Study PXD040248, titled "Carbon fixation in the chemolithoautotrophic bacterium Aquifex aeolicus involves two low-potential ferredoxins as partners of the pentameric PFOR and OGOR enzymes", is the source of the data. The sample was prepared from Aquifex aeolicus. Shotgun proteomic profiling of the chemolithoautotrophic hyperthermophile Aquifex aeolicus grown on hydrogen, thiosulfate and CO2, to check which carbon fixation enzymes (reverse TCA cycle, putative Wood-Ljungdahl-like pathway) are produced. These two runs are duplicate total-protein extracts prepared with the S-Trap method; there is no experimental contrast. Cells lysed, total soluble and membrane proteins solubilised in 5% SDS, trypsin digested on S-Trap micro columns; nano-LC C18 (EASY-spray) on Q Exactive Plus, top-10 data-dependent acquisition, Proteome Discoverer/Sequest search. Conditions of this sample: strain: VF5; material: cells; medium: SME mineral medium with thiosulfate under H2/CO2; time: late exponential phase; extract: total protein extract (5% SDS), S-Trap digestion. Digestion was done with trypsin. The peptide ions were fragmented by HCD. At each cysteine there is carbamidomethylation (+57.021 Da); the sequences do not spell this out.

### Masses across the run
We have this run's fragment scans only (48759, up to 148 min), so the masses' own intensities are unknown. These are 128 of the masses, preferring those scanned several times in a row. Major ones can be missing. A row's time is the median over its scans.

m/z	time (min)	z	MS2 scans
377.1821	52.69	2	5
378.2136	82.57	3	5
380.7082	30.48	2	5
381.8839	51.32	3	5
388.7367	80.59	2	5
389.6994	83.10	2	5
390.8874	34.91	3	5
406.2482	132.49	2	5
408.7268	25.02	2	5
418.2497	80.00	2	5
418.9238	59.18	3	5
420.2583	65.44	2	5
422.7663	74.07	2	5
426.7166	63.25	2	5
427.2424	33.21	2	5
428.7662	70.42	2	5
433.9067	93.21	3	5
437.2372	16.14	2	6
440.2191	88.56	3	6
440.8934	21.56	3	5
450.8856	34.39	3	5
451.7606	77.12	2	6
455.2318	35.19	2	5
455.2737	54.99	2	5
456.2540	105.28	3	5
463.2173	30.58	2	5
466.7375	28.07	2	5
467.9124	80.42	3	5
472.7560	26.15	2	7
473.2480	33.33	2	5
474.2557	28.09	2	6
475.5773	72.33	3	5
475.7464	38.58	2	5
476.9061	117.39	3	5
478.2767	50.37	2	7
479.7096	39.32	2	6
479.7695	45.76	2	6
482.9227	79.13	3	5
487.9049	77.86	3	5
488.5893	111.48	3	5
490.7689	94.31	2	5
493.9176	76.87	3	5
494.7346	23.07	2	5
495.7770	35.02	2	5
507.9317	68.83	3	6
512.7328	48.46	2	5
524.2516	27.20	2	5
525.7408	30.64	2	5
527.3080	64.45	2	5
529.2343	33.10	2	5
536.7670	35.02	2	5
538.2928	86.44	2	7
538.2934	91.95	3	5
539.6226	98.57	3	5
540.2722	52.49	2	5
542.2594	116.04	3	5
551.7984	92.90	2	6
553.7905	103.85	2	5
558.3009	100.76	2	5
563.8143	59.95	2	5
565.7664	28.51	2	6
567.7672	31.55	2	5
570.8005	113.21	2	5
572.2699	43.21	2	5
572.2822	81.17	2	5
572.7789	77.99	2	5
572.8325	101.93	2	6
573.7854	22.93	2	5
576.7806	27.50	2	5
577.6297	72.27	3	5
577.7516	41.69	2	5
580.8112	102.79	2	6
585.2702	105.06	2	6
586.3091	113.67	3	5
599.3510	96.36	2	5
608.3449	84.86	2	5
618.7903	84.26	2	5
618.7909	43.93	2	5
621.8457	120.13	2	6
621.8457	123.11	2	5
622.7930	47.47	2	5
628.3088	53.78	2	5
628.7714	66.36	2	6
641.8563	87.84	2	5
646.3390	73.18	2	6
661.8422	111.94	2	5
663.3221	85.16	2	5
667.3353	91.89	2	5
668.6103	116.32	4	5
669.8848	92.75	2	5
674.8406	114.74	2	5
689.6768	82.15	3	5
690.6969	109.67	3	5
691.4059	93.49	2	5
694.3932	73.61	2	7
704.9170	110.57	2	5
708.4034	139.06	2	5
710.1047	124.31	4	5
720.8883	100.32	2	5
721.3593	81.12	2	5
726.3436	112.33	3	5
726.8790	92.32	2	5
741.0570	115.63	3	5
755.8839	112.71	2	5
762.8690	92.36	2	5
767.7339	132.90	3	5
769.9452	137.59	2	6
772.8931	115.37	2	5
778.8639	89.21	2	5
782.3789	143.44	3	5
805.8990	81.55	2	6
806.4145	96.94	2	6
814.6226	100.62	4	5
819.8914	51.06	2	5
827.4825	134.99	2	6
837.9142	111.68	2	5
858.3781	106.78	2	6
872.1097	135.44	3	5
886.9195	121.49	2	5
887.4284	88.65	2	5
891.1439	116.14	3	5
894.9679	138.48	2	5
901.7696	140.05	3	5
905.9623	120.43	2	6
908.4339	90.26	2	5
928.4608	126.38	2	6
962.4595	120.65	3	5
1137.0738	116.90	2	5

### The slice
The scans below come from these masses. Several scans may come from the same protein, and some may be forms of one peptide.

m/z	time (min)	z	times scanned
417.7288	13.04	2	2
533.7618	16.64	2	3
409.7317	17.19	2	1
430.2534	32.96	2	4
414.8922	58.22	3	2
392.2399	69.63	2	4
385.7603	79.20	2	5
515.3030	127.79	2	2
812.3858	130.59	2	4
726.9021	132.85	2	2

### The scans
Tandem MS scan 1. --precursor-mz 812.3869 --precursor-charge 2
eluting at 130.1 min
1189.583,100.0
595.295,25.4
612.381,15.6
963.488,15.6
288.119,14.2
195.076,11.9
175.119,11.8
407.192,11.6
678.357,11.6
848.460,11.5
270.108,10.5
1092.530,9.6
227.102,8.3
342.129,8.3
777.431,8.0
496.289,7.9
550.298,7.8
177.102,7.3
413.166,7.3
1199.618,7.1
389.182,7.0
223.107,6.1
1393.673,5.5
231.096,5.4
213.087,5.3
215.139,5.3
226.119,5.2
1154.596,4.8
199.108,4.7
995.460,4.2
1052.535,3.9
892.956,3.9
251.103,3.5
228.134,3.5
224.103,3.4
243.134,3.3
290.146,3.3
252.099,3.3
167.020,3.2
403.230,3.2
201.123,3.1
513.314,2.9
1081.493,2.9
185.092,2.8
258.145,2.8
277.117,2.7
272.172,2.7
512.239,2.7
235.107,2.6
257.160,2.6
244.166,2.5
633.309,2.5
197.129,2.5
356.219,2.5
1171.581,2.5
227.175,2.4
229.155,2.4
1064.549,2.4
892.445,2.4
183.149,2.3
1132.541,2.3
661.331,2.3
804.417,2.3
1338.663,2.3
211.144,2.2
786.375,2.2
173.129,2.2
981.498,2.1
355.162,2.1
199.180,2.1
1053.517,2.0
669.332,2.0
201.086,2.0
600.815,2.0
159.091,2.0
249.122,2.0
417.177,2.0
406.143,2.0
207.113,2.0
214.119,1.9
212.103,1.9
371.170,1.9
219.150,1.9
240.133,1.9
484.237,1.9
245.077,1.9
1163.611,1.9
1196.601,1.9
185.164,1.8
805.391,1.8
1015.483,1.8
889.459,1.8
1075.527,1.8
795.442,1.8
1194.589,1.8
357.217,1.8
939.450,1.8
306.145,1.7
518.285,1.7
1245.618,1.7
Fragment assignments: y1 175.119; y2 290.146; y3 403.230; y4 550.298; y5 678.357; y6 777.431; y7 848.460; y8 963.488; y9 1092.530; y10 1189.583; y10++ 595.295; y12 1393.673; b2 231.096; b3 288.119; y5-NH3 661.331; y10-H2O 1171.581; b2-H2O 213.087; b3-H2O 270.108; b4-H2O 417.177; internal PE-CO 199.108; internal PE 227.102; internal VQ 228.134; internal ED 245.077; internal TGF 306.145; internal PED 342.129; internal PEDA 413.166
Ranking: {"ETGFPEDAVQFIDR": "99%"}
From: Gamma-glutamyl phosphate reductase (proA, O67166)

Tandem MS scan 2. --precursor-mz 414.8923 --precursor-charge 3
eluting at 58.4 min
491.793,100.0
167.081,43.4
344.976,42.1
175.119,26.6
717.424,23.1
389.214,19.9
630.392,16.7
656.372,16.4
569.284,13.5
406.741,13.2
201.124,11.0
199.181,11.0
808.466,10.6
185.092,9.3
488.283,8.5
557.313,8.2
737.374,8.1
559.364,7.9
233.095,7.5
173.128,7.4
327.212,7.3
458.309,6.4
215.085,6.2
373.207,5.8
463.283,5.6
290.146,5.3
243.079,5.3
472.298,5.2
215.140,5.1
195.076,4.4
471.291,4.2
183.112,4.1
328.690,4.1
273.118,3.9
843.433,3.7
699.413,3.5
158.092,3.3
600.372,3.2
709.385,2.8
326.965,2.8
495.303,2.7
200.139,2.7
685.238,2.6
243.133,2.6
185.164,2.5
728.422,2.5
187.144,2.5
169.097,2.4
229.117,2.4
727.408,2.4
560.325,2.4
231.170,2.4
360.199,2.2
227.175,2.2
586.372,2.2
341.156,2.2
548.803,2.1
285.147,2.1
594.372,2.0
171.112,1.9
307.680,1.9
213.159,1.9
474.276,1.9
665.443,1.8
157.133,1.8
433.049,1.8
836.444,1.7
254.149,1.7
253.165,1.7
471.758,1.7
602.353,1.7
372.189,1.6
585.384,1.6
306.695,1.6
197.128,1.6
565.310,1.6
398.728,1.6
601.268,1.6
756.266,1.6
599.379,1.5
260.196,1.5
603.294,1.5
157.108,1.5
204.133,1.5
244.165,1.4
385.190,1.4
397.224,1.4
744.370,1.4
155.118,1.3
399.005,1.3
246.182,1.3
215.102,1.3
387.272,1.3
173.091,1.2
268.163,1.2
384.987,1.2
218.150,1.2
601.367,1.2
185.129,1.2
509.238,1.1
Fragment assignments: y1 175.119; y2 290.146; y3 389.214; y4 488.283; y6 656.372; y6++ 328.690; y7++ 406.741; y8++ 463.283; y9++ 491.793; y10++ 557.313; y1-H2O 157.108; y1-NH3 158.092; y2-NH3 273.118; y3-NH3 372.189; y10-NH3++ 548.803; b2-H2O 243.079; b5-H2O 569.284; b5-H2O++ 285.147; b7-H2O 737.374; b8-H2O 836.444; a2 233.095; internal PA 169.097; internal GL 171.112; internal VD 215.102; internal PAV 268.163; internal GLR 327.212
Ranking: {"EMGLRPAVVDR": "99%"}
From: Gamma-glutamyl phosphate reductase (proA, O67166)
Looks chimeric with: LSATAVLR/2 at m/z 415.76, with b2 201.124; b4 373.207; y3 387.272; y4 458.309; y6 630.392; y7 717.424

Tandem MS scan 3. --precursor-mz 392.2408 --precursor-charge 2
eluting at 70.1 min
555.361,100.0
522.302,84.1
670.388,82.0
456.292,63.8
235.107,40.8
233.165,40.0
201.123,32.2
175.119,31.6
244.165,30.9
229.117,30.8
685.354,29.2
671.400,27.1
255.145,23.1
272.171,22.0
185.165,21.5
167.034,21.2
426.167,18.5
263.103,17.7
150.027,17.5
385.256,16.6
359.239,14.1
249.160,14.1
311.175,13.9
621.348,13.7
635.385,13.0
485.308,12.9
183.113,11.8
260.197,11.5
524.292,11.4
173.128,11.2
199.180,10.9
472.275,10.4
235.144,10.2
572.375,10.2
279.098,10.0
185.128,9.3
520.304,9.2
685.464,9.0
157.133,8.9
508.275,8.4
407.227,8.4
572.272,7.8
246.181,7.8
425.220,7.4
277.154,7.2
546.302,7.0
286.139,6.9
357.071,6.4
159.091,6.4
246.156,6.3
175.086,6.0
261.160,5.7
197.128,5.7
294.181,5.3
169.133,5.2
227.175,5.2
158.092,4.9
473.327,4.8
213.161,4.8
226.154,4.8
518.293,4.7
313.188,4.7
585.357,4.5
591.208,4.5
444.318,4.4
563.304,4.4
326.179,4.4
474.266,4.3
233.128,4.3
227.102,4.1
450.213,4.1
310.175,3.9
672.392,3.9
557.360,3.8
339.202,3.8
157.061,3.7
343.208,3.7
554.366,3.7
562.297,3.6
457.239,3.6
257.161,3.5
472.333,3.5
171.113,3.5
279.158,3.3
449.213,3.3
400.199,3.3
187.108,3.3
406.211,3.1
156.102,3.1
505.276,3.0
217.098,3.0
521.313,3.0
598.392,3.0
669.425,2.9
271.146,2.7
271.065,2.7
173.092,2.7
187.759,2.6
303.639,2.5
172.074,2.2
Fragment assignments: y1 175.119; y2 272.171; y3 385.256; y4 456.292; y5 555.361; y6 670.388; b2 229.117; y1-NH3 158.092; y2-NH3 255.145; b3-H2O 310.175; a2 201.123; internal DVA 286.139
Ranking: {"IDVAIPR": "99%"}
From: Gamma-glutamyl phosphate reductase (proA, O67166)

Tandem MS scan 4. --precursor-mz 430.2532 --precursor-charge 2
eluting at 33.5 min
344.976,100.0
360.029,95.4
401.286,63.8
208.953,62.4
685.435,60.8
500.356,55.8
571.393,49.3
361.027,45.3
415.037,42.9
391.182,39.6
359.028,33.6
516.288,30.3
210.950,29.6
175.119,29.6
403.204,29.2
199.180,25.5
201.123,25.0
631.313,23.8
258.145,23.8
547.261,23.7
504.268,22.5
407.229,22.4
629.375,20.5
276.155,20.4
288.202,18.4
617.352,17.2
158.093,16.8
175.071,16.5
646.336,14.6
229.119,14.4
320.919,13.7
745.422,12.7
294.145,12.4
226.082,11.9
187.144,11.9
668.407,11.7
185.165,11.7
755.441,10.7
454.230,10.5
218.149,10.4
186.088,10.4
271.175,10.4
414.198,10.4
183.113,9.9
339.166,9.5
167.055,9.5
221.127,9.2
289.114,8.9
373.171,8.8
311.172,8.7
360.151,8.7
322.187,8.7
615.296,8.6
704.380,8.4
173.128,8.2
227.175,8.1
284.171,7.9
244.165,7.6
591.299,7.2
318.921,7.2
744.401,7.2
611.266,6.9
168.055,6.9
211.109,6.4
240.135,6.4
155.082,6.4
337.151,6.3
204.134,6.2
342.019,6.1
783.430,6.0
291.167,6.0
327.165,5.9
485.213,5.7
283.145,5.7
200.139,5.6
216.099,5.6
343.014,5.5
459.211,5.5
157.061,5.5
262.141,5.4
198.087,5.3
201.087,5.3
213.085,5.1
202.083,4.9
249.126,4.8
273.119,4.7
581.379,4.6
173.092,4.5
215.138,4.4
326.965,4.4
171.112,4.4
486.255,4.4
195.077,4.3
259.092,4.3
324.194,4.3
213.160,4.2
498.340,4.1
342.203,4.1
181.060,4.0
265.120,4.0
Fragment assignments: y1 175.119; y2 288.202; y3 401.286; y4 500.356; y5 571.393; y6 685.435; b2 175.071; b3 289.114; b4 360.151; y1-NH3 158.093; y2-NH3 271.175; y6-NH3 668.407; y7-NH3 755.441; b2-H2O 157.061; internal SNA 273.119
Ranking: {"SSNAVILR": "99%"}
From: Gamma-glutamyl phosphate reductase (proA, O67166)

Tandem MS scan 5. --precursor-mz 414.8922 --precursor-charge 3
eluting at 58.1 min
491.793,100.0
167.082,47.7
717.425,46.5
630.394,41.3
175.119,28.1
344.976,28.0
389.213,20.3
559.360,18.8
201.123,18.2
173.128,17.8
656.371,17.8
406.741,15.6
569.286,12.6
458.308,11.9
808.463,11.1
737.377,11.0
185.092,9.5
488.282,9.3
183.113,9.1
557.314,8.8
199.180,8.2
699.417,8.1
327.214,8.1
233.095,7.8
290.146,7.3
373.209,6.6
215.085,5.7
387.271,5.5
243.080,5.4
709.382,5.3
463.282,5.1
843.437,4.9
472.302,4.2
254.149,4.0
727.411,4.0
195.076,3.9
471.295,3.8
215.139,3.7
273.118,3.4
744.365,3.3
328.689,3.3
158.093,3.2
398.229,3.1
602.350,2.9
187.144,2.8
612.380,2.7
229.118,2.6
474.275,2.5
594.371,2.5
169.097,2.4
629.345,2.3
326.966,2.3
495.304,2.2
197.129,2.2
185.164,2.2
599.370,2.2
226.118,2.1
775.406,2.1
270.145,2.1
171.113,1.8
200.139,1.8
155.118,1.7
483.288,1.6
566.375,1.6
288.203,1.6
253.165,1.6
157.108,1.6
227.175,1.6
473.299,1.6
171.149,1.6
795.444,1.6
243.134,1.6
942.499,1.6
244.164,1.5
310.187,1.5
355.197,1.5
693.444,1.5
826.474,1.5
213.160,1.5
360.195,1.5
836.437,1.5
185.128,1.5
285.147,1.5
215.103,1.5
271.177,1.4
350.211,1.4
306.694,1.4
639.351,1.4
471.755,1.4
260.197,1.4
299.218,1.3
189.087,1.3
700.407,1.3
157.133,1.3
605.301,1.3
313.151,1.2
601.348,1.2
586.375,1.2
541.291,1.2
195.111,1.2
The same precursor as scan 2 and at about the same time. Recurring here: scan 2's y3, y4, y6, y6++, y7++, y8++, y9++ and y10++.
Fragment assignments: y1 175.119; y2 290.146; y3 389.213; y3++ 195.111; y4 488.282; y6 656.371; y6++ 328.689; y7++ 406.741; y8++ 463.282; y9++ 491.793; y10++ 557.314; y1-H2O 157.108; y1-NH3 158.093; y2-NH3 273.118; y6-NH3 639.351; y7-NH3 795.444; y7-NH3++ 398.229; b2-H2O 243.080; b5-H2O 569.286; b5-H2O++ 285.147; b7-H2O 737.377; b8-H2O 836.437; a2 233.095; internal GLR 327.214
Ranking: {"EMGLRPAVVDR": "99%"}
From: Gamma-glutamyl phosphate reductase (proA, O67166)
Looks chimeric with: LSATAVLR/2 at m/z 415.76, with b2 201.123; y2 288.203; b4 373.209; y3 387.271; y4 458.308; y5 559.360; y6 630.394; y7 717.425

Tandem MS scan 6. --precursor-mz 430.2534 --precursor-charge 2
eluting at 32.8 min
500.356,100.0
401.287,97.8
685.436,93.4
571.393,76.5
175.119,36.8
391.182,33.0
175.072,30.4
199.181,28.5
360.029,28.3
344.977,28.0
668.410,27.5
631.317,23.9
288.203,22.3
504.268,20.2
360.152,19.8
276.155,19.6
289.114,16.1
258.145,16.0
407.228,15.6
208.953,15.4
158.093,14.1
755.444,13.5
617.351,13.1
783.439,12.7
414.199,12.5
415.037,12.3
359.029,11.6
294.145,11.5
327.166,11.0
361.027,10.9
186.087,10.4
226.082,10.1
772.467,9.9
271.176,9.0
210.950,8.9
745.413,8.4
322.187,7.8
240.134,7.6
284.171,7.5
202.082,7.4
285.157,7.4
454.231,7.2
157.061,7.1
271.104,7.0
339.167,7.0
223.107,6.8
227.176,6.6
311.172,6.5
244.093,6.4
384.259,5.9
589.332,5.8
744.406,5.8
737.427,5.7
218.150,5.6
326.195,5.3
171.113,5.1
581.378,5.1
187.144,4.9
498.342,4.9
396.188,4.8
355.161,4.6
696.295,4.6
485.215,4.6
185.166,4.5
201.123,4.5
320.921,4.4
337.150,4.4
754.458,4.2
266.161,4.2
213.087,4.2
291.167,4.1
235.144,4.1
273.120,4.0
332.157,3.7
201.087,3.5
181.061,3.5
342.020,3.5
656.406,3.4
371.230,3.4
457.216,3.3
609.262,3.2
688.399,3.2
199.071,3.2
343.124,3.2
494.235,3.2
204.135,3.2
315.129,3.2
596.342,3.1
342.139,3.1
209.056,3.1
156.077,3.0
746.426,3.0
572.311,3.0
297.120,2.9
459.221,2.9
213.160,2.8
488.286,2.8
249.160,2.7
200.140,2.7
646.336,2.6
The same precursor as scan 4. Recurring here: scan 4's b3, b4, y1, y2, y3, y4, y5 and y6.
Fragment assignments: y1 175.119; y2 288.203; y3 401.287; y4 500.356; y5 571.393; y6 685.436; y7 772.467; b2 175.072; b3 289.114; b4 360.152; b5 459.221; y1-NH3 158.093; y2-NH3 271.176; y3-NH3 384.259; y6-NH3 668.410; y7-H2O 754.458; y7-NH3 755.444; b2-H2O 157.061; b3-H2O 271.104; b4-H2O 342.139; b4-NH3 343.124; a4 332.157; internal AV 171.113; internal VI-CO 185.166; internal NA 186.087; internal IL-CO 199.181; internal SN 202.082; internal VI 213.160; internal IL 227.176; internal SNA 273.120; internal NAV 285.157
Ranking: {"SSNAVILR": "99%"}
From: Gamma-glutamyl phosphate reductase (proA, O67166)

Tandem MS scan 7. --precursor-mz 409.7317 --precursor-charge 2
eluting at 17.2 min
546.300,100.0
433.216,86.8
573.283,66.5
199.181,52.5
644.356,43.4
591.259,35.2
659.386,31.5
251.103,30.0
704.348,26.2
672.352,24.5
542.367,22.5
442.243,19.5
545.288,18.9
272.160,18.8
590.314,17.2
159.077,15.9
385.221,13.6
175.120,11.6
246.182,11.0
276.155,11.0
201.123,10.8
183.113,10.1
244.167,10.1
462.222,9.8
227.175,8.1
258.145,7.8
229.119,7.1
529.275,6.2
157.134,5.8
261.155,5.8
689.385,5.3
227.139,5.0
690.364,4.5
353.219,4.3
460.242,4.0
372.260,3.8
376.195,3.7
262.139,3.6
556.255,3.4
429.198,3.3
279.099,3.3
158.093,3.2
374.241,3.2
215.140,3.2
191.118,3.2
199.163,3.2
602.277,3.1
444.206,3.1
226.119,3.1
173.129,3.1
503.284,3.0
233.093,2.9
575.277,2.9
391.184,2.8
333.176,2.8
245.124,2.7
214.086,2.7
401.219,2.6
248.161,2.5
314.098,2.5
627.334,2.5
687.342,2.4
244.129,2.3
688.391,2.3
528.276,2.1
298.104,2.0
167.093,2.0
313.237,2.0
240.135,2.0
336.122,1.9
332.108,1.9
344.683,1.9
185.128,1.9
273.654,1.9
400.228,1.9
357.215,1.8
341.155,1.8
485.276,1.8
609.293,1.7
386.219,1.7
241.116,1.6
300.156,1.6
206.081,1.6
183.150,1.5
Fragment assignments: y2 246.182; b3 385.221; b4 442.243; b5 573.283; b6 672.352; b5-NH3 556.255; a5 545.288; a6 644.356; parent-NH3++ 401.219
Ranking: {"RIDGMVK": "50%", "SAIIGNSR as its M+1 isotope": "15%"}
The evidence is split between these peptides.
From: Gamma-glutamyl phosphate reductase (proA, O67166), if the peptide is right

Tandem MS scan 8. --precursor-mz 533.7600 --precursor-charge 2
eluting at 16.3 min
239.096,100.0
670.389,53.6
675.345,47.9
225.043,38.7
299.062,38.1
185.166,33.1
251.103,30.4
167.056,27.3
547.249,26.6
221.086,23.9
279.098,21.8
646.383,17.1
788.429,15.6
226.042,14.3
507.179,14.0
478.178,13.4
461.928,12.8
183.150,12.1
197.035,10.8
Fragment assignments: y4 547.249; y5 675.345; y6 788.429; b2 279.098; a2 251.103
Ranking: {"DYIKEENR": "90%"}
From: Gamma-glutamyl phosphate reductase (proA, O67166)

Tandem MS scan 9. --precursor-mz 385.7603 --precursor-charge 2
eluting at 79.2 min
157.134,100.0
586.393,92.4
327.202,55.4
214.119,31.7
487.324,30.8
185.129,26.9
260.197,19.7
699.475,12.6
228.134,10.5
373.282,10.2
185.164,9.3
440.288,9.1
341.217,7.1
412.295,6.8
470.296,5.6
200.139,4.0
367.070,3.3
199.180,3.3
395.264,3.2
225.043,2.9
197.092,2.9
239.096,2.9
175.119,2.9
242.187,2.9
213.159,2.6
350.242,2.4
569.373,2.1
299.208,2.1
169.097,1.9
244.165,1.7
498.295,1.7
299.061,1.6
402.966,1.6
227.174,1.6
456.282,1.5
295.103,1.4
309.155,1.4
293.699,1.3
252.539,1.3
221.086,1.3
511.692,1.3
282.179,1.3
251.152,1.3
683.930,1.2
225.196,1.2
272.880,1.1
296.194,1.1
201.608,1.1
Fragment assignments: y2 260.197; y3 373.282; y4 487.324; y4++ 244.165; y5 586.393; y5++ 293.699; y6 699.475; y6++ 350.242; b2 185.129; y2-H2O 242.187; y4-NH3 470.296; a2 157.134; internal LV-CO 185.164; internal LI-CO 199.180; internal NL-CO 200.139; internal LV 213.159; internal VN 214.119; internal LI 227.174; internal NL 228.134; internal LVN 327.202; internal NLI 341.217; internal LVNL 440.288
Ranking: {"ALVNLIK": "99%"}
From: Gamma-glutamyl phosphate reductase (proA, O67166)

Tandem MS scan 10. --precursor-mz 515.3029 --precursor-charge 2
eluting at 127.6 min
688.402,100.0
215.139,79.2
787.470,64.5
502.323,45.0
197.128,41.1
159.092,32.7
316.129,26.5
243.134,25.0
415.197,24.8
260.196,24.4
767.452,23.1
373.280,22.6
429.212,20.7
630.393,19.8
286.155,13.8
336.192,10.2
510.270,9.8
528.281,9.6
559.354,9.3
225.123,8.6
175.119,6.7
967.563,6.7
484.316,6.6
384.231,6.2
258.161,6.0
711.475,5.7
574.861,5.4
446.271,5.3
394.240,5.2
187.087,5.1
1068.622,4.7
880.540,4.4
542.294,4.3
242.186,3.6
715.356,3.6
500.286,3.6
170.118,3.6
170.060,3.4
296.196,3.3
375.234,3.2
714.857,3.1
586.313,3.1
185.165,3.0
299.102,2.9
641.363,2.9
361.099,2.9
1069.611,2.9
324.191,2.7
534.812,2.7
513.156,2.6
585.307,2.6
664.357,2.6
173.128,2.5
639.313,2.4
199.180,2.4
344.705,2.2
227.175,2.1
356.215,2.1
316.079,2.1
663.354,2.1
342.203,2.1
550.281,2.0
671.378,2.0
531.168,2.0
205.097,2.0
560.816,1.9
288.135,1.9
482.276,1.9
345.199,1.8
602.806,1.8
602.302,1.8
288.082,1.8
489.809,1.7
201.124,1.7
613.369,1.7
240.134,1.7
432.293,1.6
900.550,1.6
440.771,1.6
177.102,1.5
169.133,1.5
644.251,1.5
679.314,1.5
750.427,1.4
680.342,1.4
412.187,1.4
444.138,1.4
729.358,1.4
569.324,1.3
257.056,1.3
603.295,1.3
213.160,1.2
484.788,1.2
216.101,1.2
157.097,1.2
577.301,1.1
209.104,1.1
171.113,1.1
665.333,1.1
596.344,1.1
Fragment assignments: y2 260.196; y3 373.280; y4 502.323; y5 688.402; y5++ 344.705; y6 787.470; y6++ 394.240; y7 900.550; b2 243.134; b3 342.203; b4 528.281; y2-H2O 242.186; y4-H2O 484.316; y5-NH3 671.378; y5-NH3++ 336.192; b2-H2O 225.123; b3-H2O 324.191; b4-H2O 510.270; b5-H2O 639.313; a2 215.139; a4 500.286; internal IV-CO 185.165; internal IL-CO 199.180; internal IV 213.160; internal IL 227.175; internal VW-CO 258.161; internal VW 286.155; internal WE-CO 288.135; internal WE 316.129; internal EIL 356.215; internal VWE 415.197; internal WEI 429.212; internal WEIL 542.294; W immonium 159.092
Ranking: {"EIVWEILK": "99%"}
From: Gamma-glutamyl phosphate reductase (proA, O67166)

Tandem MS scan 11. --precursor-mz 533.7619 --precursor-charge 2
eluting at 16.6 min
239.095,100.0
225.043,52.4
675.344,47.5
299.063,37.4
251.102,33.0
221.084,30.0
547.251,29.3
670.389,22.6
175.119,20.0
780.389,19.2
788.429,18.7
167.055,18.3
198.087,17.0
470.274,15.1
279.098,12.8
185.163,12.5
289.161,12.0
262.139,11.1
The same precursor as scan 8 and at about the same time. Shared peaks include scan 8's b2, y4, y5 and y6.
Fragment assignments: y1 175.119; y2 289.161; y4 547.251; y5 675.344; y6 788.429; b2 279.098; a2 251.102
Ranking: {"DYIKEENR": "99%"}
From: Gamma-glutamyl phosphate reductase (proA, O67166)

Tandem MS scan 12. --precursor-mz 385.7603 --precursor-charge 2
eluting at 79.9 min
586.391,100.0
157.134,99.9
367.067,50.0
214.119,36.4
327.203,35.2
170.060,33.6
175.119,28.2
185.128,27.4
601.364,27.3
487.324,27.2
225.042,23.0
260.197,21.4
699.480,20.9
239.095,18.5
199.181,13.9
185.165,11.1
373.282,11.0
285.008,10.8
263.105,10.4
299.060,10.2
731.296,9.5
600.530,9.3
The same precursor as scan 9. The peaks in common include that scan's b2, y2, y3, y4, y5 and y6.
Fragment assignments: y2 260.197; y3 373.282; y4 487.324; y5 586.391; y6 699.480; b2 185.128; a2 157.134; internal VN 214.119; internal LVN 327.203
Ranking: {"ALVNLIK": "99%"}
From: Gamma-glutamyl phosphate reductase (proA, O67166)

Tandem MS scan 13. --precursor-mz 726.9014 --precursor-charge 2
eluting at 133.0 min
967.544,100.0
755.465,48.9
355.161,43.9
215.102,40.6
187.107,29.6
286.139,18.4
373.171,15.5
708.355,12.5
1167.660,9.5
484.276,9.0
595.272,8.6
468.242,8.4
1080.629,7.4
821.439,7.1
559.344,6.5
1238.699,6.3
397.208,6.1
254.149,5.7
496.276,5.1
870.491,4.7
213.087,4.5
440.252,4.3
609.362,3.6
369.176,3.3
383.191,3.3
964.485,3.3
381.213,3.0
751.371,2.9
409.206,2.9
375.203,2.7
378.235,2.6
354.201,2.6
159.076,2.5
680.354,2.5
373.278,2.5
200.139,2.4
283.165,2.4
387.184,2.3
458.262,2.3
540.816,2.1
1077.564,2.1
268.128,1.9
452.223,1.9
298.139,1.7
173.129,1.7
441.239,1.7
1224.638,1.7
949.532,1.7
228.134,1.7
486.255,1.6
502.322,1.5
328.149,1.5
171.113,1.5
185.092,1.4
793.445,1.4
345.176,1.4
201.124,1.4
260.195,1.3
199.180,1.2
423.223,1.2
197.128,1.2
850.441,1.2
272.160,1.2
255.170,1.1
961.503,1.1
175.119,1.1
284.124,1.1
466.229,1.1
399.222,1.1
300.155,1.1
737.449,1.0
Fragment assignments: y2 260.195; y3 373.278; y4 502.322; y5 559.344; y7 755.465; y7++ 378.235; y8 870.491; y9 967.544; y9++ 484.276; y10 1080.629; y10++ 540.816; y11 1167.660; y12 1238.699; b2 215.102; b3 286.139; b4 373.171; b5 486.255; y7-H2O 737.449; y9-H2O 949.532; b3-H2O 268.128; b4-H2O 355.161; b5-H2O 468.242; a2 187.107; a4 345.176; a5 458.262; internal AS 159.076; internal VA 171.113; internal SL-CO 173.129; internal PD-CO 185.092; internal PV 197.128; internal SL 201.124; internal PD 213.087; internal PVG 254.149; internal ASL 272.160; internal GEI 300.155; internal DPVG 369.176; internal PVGE 383.191; internal VGEI 399.222; internal PDPV 409.206; internal LPDP 423.223; internal PDPVG 466.229; internal PVGEI 496.276; internal PDPVGE 595.272; internal PVGEII 609.362
Ranking: {"DVASLPDPVGEIIK": "99%"}
From: Gamma-glutamyl phosphate reductase (proA, O67166)

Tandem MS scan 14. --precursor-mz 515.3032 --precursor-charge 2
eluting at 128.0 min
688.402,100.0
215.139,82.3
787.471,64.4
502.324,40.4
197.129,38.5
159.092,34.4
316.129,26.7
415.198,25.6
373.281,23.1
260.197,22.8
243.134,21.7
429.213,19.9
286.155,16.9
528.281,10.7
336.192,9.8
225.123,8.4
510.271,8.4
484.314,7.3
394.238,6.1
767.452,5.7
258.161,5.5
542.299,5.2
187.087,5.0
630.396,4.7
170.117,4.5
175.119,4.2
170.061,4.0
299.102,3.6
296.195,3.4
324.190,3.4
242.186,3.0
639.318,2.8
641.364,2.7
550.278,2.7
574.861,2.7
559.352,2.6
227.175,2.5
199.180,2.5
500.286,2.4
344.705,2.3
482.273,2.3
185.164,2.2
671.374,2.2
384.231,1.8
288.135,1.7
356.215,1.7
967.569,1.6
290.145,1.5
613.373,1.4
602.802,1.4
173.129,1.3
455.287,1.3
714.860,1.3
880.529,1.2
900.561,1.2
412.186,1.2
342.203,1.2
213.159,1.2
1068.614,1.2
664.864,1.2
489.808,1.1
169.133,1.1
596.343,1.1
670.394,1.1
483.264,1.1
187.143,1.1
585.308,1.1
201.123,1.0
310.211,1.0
Same precursor as scan 10 and at about the same time. The peaks in common include that scan's y2, y3, y4, y5, y5++, y6, y6++ and y7.
Fragment assignments: y2 260.197; y3 373.281; y4 502.324; y5 688.402; y5++ 344.705; y6 787.471; y6++ 394.238; y7 900.561; b2 243.134; b3 342.203; b4 528.281; y2-H2O 242.186; y4-H2O 484.314; y5-H2O 670.394; y5-NH3 671.374; y5-NH3++ 336.192; b2-H2O 225.123; b3-H2O 324.190; b4-H2O 510.271; b5-H2O 639.318; a2 215.139; a4 500.286; internal IV-CO 185.164; internal IL-CO 199.180; internal IV 213.159; internal IL 227.175; internal VW-CO 258.161; internal VW 286.155; internal WE-CO 288.135; internal WE 316.129; internal EIL 356.215; internal VWE 415.198; internal WEI 429.213; internal WEIL 542.299; W immonium 159.092
Ranking: {"EIVWEILK": "99%"}
From: Gamma-glutamyl phosphate reductase (proA, O67166)

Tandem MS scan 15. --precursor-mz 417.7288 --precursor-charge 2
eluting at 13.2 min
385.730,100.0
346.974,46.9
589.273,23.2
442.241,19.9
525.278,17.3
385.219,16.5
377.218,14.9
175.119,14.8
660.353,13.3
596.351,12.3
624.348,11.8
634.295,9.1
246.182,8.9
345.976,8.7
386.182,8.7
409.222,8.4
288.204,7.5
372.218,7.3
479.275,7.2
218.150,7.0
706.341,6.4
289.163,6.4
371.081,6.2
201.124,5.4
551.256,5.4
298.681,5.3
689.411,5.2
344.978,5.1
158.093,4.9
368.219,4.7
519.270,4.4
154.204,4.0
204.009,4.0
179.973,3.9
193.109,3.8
Fragment assignments: y2 246.182; b3 385.219; b4 442.241; b5 589.273; b5-CH4SO 525.278; b6-CH4SO 624.348; parent-CH4SO++ 385.730; parent-NH3++ 409.222
Ranking: {"RIDGM[+15.9949]VK": "90%"}
From: Gamma-glutamyl phosphate reductase (proA, O67166)

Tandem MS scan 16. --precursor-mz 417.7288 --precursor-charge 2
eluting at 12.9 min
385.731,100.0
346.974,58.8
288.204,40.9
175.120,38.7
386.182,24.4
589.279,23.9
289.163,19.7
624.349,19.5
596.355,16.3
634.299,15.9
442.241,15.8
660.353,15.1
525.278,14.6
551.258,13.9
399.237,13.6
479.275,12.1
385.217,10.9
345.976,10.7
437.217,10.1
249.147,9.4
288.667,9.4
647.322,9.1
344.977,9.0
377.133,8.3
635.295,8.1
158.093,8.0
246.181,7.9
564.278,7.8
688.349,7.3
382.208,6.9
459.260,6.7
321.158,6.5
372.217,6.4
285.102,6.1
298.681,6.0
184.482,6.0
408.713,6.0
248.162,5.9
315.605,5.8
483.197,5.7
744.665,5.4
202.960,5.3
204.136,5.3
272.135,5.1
The same precursor as scan 15 and at about the same time. Shared peaks include scan 15's b3, b4, b5 and y2.
Fragment assignments: y2 246.181; b3 385.217; b4 442.241; b5 589.279; b6 688.349; b5-CH4SO 525.278; b6-CH4SO 624.349; a6 660.353; parent-CH4SO++ 385.731
Ranking: {"RIDGM[+15.9949]VK": "90%"}
From: Gamma-glutamyl phosphate reductase (proA, O67166)

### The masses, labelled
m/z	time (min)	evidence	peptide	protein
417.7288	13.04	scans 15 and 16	RIDGM[+15.9949]VK	proA
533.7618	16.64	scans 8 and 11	DYIKEENR	proA
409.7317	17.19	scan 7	RIDGMVK (uncertain)	proA, if the peptide is right
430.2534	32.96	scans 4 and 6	SSNAVILR	proA
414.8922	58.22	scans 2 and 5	EMGLRPAVVDR	proA
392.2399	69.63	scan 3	IDVAIPR	proA
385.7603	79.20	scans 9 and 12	ALVNLIK	proA
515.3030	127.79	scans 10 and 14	EIVWEILK	proA
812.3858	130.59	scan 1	ETGFPEDAVQFIDR	proA
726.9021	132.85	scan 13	DVASLPDPVGEIIK	proA

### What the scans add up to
- Scans 1, 2, 3, 4, 5, 6, 8, 9, 10, 11, 12, 13, 14, 15 and 16: 9 peptides of Gamma-glutamyl phosphate reductase (proA, O67166). These scans cover residues 42-49, 57-67, 74-80, 84-97, 138-145, 156-162, 167-180, 184-191 and 196-202 of its 435 residues. Scan 7 may belong here too.